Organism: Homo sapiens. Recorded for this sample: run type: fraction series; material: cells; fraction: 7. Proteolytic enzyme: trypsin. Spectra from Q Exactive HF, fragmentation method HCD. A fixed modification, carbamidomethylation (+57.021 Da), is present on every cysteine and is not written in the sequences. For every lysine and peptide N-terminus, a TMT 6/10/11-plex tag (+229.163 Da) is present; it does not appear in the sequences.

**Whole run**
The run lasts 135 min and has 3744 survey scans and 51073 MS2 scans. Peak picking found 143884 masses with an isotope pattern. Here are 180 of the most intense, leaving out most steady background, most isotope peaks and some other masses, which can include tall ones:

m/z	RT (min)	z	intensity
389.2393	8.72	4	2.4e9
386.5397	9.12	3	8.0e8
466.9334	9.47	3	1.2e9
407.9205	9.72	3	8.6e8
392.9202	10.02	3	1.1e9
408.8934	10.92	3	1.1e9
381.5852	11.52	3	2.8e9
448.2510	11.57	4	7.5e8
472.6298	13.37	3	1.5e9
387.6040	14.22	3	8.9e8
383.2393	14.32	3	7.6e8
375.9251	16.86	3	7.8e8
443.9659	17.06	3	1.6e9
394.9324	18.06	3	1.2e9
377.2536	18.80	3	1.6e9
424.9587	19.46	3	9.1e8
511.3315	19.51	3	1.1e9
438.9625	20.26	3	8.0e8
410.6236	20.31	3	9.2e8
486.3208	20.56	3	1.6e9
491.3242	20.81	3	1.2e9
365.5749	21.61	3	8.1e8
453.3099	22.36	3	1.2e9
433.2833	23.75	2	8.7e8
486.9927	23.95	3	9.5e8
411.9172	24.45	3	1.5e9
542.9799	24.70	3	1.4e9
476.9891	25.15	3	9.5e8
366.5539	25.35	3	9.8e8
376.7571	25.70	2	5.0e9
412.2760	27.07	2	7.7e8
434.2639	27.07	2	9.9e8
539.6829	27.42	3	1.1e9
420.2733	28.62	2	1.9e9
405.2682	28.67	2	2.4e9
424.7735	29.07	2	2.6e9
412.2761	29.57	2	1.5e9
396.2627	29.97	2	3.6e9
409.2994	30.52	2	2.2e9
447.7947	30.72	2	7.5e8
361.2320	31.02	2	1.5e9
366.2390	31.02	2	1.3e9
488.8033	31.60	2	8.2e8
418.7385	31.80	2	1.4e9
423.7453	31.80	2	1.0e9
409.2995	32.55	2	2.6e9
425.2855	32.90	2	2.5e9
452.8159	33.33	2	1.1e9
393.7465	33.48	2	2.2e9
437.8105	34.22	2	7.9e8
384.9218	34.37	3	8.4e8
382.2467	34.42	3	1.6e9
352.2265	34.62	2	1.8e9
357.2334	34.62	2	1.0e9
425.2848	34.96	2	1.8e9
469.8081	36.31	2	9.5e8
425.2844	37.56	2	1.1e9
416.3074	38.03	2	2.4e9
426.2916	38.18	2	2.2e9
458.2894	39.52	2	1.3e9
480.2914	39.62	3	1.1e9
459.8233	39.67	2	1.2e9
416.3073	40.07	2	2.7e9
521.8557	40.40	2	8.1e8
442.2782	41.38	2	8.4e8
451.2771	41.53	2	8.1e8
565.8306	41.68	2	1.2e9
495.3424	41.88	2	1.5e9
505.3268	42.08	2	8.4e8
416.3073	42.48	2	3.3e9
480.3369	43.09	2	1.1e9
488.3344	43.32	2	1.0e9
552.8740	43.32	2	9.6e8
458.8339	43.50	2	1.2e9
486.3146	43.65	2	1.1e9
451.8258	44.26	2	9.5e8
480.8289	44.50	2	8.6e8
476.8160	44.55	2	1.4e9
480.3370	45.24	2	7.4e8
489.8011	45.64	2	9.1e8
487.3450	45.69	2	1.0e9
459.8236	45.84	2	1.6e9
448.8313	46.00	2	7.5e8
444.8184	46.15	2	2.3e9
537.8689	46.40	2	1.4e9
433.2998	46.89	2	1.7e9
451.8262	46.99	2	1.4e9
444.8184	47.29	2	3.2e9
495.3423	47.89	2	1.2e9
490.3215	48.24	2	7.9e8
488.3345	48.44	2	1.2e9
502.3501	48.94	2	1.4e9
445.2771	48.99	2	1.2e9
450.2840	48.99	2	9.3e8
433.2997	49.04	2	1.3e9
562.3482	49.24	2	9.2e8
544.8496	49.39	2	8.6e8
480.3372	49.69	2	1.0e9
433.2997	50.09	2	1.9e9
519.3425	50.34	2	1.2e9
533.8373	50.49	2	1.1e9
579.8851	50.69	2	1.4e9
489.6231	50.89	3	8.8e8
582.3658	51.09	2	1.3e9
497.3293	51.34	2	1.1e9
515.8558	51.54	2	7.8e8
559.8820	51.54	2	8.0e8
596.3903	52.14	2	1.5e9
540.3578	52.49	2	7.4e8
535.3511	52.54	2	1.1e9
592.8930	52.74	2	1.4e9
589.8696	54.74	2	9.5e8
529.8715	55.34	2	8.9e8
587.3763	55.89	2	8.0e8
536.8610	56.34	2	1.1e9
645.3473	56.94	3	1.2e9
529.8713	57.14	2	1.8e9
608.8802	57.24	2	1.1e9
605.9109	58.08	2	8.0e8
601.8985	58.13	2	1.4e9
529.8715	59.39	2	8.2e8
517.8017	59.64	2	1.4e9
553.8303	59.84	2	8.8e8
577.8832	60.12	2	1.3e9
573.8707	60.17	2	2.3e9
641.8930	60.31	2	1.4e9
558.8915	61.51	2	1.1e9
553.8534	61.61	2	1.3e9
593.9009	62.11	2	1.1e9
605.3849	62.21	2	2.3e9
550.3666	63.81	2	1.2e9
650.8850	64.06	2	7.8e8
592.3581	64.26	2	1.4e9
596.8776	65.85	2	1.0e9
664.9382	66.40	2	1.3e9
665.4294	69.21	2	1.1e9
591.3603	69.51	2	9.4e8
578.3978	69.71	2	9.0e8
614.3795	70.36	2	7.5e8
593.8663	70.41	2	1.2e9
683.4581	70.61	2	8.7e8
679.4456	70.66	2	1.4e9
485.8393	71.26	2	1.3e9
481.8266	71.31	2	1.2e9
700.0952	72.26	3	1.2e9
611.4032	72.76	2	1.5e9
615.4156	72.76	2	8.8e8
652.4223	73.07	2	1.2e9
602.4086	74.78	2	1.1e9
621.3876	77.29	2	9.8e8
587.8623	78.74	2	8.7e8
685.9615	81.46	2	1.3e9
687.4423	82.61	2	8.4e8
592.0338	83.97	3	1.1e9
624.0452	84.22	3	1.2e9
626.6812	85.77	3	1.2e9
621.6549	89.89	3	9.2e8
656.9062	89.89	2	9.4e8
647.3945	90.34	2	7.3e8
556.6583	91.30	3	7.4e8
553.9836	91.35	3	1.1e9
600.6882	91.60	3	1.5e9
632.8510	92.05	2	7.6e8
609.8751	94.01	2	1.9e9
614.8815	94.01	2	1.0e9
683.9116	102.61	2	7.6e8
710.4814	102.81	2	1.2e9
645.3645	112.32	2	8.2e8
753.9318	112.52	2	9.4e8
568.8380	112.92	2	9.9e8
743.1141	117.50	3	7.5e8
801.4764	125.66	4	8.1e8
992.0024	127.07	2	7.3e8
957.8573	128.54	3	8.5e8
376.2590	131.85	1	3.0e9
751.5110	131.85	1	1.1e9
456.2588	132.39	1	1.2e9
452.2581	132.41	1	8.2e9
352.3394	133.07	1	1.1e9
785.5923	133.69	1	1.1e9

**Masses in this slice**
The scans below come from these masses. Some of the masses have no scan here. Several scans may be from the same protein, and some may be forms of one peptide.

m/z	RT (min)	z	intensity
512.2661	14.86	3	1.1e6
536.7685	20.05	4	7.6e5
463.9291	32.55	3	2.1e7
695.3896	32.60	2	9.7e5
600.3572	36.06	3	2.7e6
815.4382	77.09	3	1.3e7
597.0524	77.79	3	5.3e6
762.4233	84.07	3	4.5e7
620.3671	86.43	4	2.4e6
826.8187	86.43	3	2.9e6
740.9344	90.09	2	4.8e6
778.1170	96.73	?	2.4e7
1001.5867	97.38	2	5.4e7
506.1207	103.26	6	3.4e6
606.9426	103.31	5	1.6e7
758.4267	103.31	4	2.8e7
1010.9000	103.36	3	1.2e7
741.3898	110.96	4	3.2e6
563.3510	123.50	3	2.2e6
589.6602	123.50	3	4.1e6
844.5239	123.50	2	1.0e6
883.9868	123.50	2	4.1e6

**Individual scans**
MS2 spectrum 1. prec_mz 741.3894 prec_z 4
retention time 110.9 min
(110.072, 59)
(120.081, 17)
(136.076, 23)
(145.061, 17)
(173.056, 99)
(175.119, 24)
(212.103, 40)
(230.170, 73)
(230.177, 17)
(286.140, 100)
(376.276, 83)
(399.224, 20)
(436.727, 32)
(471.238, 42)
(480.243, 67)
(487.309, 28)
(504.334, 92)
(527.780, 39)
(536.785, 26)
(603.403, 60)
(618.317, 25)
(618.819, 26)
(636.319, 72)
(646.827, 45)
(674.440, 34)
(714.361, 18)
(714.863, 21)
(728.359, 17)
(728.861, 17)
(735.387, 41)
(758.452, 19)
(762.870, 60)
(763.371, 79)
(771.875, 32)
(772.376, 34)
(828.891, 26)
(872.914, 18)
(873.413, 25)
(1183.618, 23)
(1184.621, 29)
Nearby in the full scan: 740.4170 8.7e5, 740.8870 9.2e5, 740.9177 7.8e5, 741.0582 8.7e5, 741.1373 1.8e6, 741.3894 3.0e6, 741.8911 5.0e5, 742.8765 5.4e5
Matched peaks: 376.276 (y1), 504.334 (y2), 603.403 (y3), 674.440 (y4), 636.319 (b3), 735.387 (b4), 436.727 (b5^2), 480.243 (b6^2), 536.785 (b7^2), 618.317 (b8^2), 646.827 (b9^2), 728.359 (b10^2), 771.875 (b11^2), 872.914 (b13^2), 487.309 (y2-NH3), 471.238 (b6-H2O^2), 527.780 (b7-H2O^2), 762.870 (b11-H2O^2), 110.072 (H immonium), 136.076 (Y immonium), 230.170 (cleaved tag), 618.819 (b8^2 13C), 728.861 (b10^2 13C), 763.371 (b11-H2O^2 13C), 772.376 (b11^2 13C), 873.413 (b13^2 13C)
Ranking:
1. QYDVHSLYGYSMAIATEQAVQK with an M+2 precursor: 0.99

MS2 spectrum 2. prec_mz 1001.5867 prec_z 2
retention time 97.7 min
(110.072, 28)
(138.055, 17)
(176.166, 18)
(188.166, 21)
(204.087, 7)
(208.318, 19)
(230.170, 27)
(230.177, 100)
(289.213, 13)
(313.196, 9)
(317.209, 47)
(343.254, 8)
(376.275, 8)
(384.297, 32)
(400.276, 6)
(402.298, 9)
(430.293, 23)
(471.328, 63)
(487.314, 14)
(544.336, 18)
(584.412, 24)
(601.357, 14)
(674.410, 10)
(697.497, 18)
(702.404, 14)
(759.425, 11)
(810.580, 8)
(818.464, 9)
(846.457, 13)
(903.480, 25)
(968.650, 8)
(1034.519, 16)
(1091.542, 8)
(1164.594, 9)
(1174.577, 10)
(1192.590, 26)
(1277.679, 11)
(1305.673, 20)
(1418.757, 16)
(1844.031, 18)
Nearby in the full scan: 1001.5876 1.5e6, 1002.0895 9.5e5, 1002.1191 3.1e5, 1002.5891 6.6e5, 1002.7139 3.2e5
Matched peaks: none made
Ranking: no reliable match

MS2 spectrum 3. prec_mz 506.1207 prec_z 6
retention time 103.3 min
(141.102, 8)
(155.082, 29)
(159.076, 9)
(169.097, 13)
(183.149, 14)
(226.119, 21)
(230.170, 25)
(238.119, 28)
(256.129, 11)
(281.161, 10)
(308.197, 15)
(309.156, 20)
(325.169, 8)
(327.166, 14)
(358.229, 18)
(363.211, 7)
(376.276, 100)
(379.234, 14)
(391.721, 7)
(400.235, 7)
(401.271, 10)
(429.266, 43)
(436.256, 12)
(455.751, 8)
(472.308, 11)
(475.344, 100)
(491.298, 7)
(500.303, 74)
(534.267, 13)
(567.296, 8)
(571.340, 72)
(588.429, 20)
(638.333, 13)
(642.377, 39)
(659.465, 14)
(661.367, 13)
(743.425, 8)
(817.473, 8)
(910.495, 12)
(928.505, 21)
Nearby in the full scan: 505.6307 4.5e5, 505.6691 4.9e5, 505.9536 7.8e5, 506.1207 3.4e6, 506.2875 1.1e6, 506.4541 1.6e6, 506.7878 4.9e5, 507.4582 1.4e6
Matched peaks: 376.276 (y1), 475.344 (y2), 588.429 (y3), 659.465 (y4), 358.229 (b2), 429.266 (b3), 500.303 (b4), 571.340 (b5), 642.377 (b6), 743.425 (b7), 928.505 (b9), 910.495 (b9-H2O), 401.271 (a3), 472.308 (a4), 141.102 (AP-CO internal), 155.082 (PG internal), 159.076 (TG internal), 169.097 (AP internal), 226.119 (QP internal), 238.119 (PGT-H2O internal), 256.129 (PGT internal), 308.197 (PPL internal), 327.166 (PGTA internal), 379.234 (APPL internal), 436.256 (PPLAG internal), 567.296 (PPLAGM internal), 230.170 (cleaved tag)
Ranking:
1. GAAAAATGQPGTAPAGTPGAPPLAGMAIVK with an M+1 precursor: 0.90

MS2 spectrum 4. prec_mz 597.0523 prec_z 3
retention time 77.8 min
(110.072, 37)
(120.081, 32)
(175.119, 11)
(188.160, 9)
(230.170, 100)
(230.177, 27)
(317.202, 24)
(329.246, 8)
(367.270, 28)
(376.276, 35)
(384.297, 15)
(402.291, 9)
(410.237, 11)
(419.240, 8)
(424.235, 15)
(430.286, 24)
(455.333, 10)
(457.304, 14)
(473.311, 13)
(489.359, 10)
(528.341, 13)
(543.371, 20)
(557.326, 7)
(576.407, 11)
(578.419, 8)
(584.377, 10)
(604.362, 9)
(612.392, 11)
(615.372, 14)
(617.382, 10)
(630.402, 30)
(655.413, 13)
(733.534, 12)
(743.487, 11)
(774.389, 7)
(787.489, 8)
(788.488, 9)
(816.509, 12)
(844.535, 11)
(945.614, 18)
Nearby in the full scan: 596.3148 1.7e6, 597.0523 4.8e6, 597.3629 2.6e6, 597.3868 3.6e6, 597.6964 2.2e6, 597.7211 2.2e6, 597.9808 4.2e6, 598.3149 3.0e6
Matched peaks: 376.276 (y1), 733.534 (y2), 367.270 (y2^2), 945.614 (y4), 473.311 (y4^2), 317.202 (b1), 430.286 (b2), 543.371 (b3), 630.402 (b4), 743.487 (b5), 844.535 (b6), 612.392 (b4-H2O), 402.291 (a2), 230.170 (cleaved tag)
Ranking:
1. SLLSLTPDKK: 0.99

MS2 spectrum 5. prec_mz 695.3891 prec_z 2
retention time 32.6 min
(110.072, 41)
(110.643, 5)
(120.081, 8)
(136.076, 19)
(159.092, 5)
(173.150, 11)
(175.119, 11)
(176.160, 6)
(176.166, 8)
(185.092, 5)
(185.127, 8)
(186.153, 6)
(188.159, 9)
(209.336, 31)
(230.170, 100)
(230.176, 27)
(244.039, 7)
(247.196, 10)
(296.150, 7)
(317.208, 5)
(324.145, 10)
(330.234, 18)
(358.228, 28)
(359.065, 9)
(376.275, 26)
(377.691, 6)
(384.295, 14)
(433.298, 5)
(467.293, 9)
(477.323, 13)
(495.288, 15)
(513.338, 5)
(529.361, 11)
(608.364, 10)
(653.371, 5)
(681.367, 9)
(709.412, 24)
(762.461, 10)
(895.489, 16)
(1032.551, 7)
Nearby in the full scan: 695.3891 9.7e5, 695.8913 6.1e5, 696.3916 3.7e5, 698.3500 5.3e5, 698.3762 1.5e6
Matched peaks: 376.275 (y1), 477.323 (y2), 608.364 (y3), 709.412 (y4), 895.489 (y5), 1032.551 (y6), 358.228 (b1), 495.288 (b2), 681.367 (b3), 330.234 (a1), 467.293 (a2), 653.371 (a3), 110.072 (H immonium), 159.092 (W immonium), 230.170 (cleaved tag)
Ranking:
1. QHWTMTK: 0.99

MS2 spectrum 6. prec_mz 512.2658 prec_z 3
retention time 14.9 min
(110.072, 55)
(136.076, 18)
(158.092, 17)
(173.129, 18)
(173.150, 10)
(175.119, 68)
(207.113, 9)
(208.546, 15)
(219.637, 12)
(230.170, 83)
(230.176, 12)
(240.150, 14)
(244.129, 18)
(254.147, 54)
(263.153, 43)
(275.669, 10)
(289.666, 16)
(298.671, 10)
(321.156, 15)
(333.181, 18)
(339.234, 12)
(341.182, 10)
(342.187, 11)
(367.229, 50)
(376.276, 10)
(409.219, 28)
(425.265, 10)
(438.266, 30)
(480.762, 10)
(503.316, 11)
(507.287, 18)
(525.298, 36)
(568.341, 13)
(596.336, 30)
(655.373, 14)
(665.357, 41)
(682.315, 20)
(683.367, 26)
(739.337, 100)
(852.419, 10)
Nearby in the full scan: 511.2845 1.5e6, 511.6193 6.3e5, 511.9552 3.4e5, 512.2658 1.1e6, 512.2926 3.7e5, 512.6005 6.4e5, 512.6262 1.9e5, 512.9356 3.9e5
Matched peaks: 175.119 (y1), 409.219 (y3), 682.315 (y6), 739.337 (y7), 852.419 (y8), 367.229 (b1), 438.266 (b2), 219.637 (b2^2), 525.298 (b3), 263.153 (b3^2), 596.336 (b4), 298.671 (b4^2), 683.367 (b5), 342.187 (b5^2), 158.092 (y1-NH3), 321.156 (y2-NH3), 507.287 (b3-H2O), 254.147 (b3-H2O^2), 289.666 (b4-H2O^2), 665.357 (b5-H2O), 333.181 (b5-H2O^2), 339.234 (a1), 568.341 (a4), 655.373 (a5), 110.072 (H immonium), 136.076 (Y immonium), 230.170 (cleaved tag)
Ranking:
1. HASASIGGSEAYR: 0.99

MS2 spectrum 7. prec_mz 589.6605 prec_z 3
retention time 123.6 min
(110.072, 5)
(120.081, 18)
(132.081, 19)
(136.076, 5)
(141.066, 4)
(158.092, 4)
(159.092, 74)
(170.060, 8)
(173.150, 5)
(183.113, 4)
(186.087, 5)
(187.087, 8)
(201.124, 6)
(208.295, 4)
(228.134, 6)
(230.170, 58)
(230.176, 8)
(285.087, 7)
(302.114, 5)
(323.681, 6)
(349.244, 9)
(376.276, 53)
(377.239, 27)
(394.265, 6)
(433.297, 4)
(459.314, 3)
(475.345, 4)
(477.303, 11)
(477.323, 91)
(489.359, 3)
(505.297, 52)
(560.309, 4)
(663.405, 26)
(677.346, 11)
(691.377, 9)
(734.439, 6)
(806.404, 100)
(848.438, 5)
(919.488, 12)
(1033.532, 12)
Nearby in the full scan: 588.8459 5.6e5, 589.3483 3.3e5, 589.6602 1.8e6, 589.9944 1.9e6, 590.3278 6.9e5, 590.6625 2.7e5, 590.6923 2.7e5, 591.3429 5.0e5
Matched peaks: 376.276 (y1), 477.323 (y2), 663.405 (y3), 734.439 (y4), 377.239 (b1), 505.297 (b2), 691.377 (b3), 806.404 (b4), 919.488 (b5), 1033.532 (b6), 459.314 (y2-H2O), 349.244 (a1), 477.303 (a2), 158.092 (NA-CO internal), 186.087 (NA internal), 228.134 (LN internal), 302.114 (WD internal), 120.081 (F immonium), 159.092 (W immonium), 230.170 (cleaved tag)
Ranking:
1. FQWDLNAWTK: 0.99

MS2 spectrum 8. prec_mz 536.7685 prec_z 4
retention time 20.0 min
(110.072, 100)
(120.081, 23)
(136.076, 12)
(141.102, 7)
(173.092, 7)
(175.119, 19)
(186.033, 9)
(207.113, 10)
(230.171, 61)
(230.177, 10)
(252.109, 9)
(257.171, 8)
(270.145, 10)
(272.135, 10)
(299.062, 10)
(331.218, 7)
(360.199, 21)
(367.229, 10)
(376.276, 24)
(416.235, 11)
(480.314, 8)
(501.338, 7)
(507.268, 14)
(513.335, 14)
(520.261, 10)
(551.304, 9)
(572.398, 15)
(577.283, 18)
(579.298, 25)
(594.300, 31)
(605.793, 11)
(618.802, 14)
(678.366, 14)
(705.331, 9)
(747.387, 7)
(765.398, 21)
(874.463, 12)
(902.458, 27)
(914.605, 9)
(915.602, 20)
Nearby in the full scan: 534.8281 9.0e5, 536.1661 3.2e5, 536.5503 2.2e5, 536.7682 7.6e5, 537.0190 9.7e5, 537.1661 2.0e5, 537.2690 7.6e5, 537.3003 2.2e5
Matched peaks: 175.119 (y1), 360.199 (y3), 507.268 (y4), 594.300 (y5), 416.235 (b2), 579.298 (b3), 678.366 (b4), 765.398 (b5), 902.458 (b6), 520.261 (b7^2), 577.283 (b8^2), 272.135 (y2-NH3), 705.331 (y6-NH3), 747.387 (b5-H2O), 618.802 (b9-H2O^2), 331.218 (a1), 551.304 (a3), 874.463 (a6), 252.109 (HN internal), 270.145 (TPA internal), 110.072 (H immonium), 120.081 (F immonium), 136.076 (Y immonium), 230.171 (cleaved tag)
Ranking:
1. EGYVSHHNTPAQSFANR: 0.99

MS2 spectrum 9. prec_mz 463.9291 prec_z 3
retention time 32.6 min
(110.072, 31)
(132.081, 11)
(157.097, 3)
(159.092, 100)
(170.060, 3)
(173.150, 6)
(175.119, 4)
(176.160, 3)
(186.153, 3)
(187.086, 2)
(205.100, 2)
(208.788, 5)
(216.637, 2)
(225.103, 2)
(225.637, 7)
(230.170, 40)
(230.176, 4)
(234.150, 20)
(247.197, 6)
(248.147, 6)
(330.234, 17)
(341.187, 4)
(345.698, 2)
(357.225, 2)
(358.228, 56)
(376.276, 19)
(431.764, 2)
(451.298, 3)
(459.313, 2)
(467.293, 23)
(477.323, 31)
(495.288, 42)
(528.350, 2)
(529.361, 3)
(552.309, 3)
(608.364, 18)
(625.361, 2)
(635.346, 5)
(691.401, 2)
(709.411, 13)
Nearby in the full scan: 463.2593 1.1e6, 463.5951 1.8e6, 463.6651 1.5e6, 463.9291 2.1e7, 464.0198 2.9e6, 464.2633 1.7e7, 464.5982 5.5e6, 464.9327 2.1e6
The same neutral mass as scan 5, in a different charge state and at about the same time. Shared peaks include scan 5's b1, b2, y1, y2, y3 and y4.
Matched peaks: 376.276 (y1), 477.323 (y2), 608.364 (y3), 709.411 (y4), 358.228 (b1), 495.288 (b2), 248.147 (b2^2), 341.187 (b3^2), 459.313 (y2-H2O), 691.401 (y4-H2O), 330.234 (a1), 467.293 (a2), 110.072 (H immonium), 159.092 (W immonium), 230.170 (cleaved tag)
Ranking:
1. QHWTMTK: 0.99

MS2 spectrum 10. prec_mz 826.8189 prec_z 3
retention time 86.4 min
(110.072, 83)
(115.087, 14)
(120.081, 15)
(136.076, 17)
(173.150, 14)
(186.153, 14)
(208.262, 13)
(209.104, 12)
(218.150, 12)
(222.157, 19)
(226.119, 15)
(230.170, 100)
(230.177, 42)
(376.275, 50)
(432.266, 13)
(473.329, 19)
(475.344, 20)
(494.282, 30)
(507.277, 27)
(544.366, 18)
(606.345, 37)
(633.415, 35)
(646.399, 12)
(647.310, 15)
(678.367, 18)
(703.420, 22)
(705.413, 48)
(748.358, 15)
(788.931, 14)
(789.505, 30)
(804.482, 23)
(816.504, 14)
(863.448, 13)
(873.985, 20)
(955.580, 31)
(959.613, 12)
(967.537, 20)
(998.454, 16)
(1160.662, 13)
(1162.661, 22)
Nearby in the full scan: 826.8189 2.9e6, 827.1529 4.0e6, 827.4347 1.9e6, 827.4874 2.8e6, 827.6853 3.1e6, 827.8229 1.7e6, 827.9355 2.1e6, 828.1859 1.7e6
Matched peaks: 376.275 (y1), 475.344 (y2), 633.415 (y4), 789.505 (y6), 959.613 (y8), 432.266 (b2), 646.399 (b4), 703.420 (b5), 816.504 (b6), 788.931 (b13^2), 873.985 (b15^2), 955.580 (b7-NH3), 136.076 (Y immonium), 230.170 (cleaved tag)
Ranking:
1. TTLTGLRPGTEYGIGVSAVK: 0.99

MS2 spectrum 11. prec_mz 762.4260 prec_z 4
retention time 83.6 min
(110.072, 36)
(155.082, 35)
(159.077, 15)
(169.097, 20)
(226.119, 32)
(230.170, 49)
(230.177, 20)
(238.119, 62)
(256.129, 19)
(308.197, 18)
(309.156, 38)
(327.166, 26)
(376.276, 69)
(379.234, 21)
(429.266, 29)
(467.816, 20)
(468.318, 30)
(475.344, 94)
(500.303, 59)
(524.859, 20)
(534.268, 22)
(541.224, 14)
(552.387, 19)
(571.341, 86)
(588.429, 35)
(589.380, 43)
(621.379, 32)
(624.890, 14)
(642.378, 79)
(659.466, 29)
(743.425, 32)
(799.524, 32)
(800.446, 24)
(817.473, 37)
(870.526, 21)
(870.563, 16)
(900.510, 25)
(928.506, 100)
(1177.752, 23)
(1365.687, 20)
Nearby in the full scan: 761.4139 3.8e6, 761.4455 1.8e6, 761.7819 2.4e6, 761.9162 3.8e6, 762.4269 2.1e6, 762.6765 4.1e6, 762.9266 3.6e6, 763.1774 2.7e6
Matched peaks: 376.276 (y1), 475.344 (y2), 588.429 (y3), 659.466 (y4), 621.379 (y10^2), 429.266 (b3), 500.303 (b4), 571.341 (b5), 642.378 (b6), 743.425 (b7), 800.446 (b8), 928.506 (b9), 799.524 (y6-CH4SO), 870.563 (y7-CH4SO), 1177.752 (y10-CH4SO), 589.380 (y10-CH4SO^2), 900.510 (a9), 155.082 (PG internal), 159.077 (TG internal), 169.097 (AP internal), 226.119 (QP internal), 238.119 (PGT-H2O internal), 256.129 (PGT internal), 308.197 (PPL internal), 327.166 (PGTA internal), 379.234 (APPL internal), 230.170 (cleaved tag)
Ranking:
1. GAAAAATGQPGTAPAGTPGAPPLAGM(+15.99)AIVK: 0.90

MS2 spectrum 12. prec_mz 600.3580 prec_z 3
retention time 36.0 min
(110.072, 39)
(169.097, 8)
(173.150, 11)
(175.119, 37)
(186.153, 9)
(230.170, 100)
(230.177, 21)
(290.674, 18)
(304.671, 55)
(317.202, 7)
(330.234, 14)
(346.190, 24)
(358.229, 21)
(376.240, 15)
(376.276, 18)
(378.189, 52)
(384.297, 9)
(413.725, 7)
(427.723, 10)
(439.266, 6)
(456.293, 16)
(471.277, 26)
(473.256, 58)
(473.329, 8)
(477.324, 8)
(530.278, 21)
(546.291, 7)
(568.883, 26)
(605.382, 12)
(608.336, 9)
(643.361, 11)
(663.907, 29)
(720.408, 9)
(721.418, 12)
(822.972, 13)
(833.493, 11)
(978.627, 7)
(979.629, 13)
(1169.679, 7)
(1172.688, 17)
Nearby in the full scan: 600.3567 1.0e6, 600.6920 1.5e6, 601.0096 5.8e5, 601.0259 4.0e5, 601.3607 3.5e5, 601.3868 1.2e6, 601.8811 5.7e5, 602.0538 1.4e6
Matched peaks: 175.119 (y1), 456.293 (y4), 663.907 (y10^2), 721.418 (y11^2), 358.229 (b1), 473.256 (b2), 530.278 (b3), 643.361 (b4), 439.266 (y4-NH3), 330.234 (a1), 230.170 (cleaved tag)
Ranking:
1. QN(+0.98)GIQTNKPALR: 0.99

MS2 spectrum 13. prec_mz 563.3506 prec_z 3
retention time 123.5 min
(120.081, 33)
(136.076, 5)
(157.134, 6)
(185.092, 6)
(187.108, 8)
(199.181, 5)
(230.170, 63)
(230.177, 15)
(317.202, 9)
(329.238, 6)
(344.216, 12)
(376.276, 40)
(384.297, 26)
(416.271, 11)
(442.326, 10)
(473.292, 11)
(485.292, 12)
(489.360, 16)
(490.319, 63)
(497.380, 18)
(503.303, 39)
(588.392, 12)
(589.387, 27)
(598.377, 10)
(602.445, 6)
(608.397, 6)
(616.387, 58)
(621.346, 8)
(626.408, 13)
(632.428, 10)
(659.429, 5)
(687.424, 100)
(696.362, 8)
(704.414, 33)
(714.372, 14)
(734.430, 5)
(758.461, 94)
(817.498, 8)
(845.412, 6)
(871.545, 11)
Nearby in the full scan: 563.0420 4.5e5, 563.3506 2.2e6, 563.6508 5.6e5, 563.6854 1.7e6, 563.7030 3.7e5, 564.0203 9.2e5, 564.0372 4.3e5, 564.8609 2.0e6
Matched peaks: 376.276 (y1), 490.319 (y2), 589.387 (y3), 704.414 (y4), 817.498 (y5), 317.202 (b1), 416.271 (b2), 503.303 (b3), 616.387 (b4), 687.424 (b5), 758.461 (b6), 871.545 (b7), 473.292 (y2-NH3), 485.292 (b3-H2O), 598.377 (b4-H2O), 588.392 (a4), 659.429 (a5), 187.108 (VS internal), 230.170 (cleaved tag)
Ranking:
1. SVSIAALLDVNK: 0.99

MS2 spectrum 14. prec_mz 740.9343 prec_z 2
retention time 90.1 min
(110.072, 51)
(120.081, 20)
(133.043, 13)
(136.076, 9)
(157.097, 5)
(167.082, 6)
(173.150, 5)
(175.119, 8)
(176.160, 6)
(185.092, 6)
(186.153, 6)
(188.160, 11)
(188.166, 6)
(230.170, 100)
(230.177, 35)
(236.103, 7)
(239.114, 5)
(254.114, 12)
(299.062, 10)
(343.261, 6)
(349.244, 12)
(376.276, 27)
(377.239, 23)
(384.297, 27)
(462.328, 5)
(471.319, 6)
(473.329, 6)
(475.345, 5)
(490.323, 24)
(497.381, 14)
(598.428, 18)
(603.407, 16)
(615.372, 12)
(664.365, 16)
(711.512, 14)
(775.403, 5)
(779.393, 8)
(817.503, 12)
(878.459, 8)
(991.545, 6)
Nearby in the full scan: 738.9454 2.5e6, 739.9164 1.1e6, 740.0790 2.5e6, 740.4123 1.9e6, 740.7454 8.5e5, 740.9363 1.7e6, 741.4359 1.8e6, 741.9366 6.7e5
Matched peaks: 376.276 (y1), 664.365 (y3), 779.393 (y4), 878.459 (y5), 991.545 (y6), 377.239 (b1), 490.323 (b2), 603.407 (b3), 817.503 (b5), 349.244 (a1), 462.328 (a2), 120.081 (F immonium), 133.043 (C(cam) immonium), 230.170 (cleaved tag)
Ranking:
1. FLLVDCQK: 0.99

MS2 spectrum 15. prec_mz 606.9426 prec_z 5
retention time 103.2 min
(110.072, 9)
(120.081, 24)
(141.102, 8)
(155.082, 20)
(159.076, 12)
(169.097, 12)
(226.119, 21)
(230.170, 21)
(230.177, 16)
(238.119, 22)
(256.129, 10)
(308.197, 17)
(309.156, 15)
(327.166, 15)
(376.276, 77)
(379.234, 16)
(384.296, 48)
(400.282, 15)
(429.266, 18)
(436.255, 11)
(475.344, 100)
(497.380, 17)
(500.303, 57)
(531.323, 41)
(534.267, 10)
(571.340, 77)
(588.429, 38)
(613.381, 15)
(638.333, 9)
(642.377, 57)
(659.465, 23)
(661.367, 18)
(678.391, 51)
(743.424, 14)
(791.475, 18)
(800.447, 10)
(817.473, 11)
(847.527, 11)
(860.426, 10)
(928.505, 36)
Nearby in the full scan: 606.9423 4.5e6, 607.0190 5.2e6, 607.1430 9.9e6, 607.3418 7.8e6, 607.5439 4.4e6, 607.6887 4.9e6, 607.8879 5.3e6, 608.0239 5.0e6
Relative to scan 11, this peptide measures about 16.00 Da lighter. Shared peaks include that scan's b6, b7, b8, b9, y1, y2, y3 and y4. Shifted by that mass, divided by the ion's charge: scan 11's y10^2 to 613.381.
Matched peaks: 376.276 (y1), 475.344 (y2), 588.429 (y3), 659.465 (y4), 847.527 (y6), 613.381 (y10^2), 429.266 (b3), 500.303 (b4), 571.340 (b5), 642.377 (b6), 743.424 (b7), 800.447 (b8), 928.505 (b9), 141.102 (AP-CO internal), 155.082 (PG internal), 159.076 (TG internal), 169.097 (AP internal), 226.119 (QP internal), 238.119 (PGT-H2O internal), 256.129 (PGT internal), 308.197 (PPL internal), 327.166 (PGTA internal), 379.234 (APPL internal), 436.255 (PPLAG internal), 230.170 (cleaved tag)
Ranking:
1. GAAAAATGQPGTAPAGTPGAPPLAGMAIVK: 0.90

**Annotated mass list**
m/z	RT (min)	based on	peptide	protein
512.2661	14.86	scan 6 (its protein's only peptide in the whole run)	HASASIGGSEAYR	MTRF1L (rests on one peptide)
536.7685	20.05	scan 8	EGYVSHHNTPAQSFANR	FAM83B
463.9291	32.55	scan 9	QHWTMTK	TRIM28
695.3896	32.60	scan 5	QHWTMTK	TRIM28
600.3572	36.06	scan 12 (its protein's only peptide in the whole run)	QN(+0.98)GIQTNKPALR	STX5 (rests on one peptide)
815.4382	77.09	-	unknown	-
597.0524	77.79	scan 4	SLLSLTPDKK	FAM83B
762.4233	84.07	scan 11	GAAAAATGQPGTAPAGTPGAPPLAGM(+15.99)AIVK	TRIM28
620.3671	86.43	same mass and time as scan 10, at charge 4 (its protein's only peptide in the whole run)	TTLTGLRPGTEYGIGVSAVK	TNC (rests on one peptide)
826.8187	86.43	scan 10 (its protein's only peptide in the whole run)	TTLTGLRPGTEYGIGVSAVK	TNC (rests on one peptide)
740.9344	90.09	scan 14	FLLVDCQK	FAM83B
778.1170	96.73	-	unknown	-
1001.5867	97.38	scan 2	unknown	-
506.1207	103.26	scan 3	GAAAAATGQPGTAPAGTPGAPPLAGMAIVK with an M+1 precursor	TRIM28
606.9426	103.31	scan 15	GAAAAATGQPGTAPAGTPGAPPLAGMAIVK	TRIM28
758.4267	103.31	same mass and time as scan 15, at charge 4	GAAAAATGQPGTAPAGTPGAPPLAGMAIVK	TRIM28
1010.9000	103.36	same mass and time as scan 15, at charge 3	GAAAAATGQPGTAPAGTPGAPPLAGMAIVK	TRIM28
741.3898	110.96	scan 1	QYDVHSLYGYSMAIATEQAVQK with an M+2 precursor	SI
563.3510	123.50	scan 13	SVSIAALLDVNK	FAM83B
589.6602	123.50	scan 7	FQWDLNAWTK	TRIM28
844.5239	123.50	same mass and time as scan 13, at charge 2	SVSIAALLDVNK	FAM83B
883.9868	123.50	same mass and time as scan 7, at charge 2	FQWDLNAWTK	TRIM28

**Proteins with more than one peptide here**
- Scans 3, 5, 7, 9, 11 and 15: 3 peptides of Transcription intermediary factor 1-beta (TRIM28, Q13263). These scans cover residues 331-337, 391-400 and 525-554 of its 835 residues.
- Scans 4, 8, 13 and 14: 4 peptides of Protein FAM83B (FAM83B, Q5T0W9). These scans cover residues 231-238, 431-447, 737-748 and 777-786 of its 1011 residues.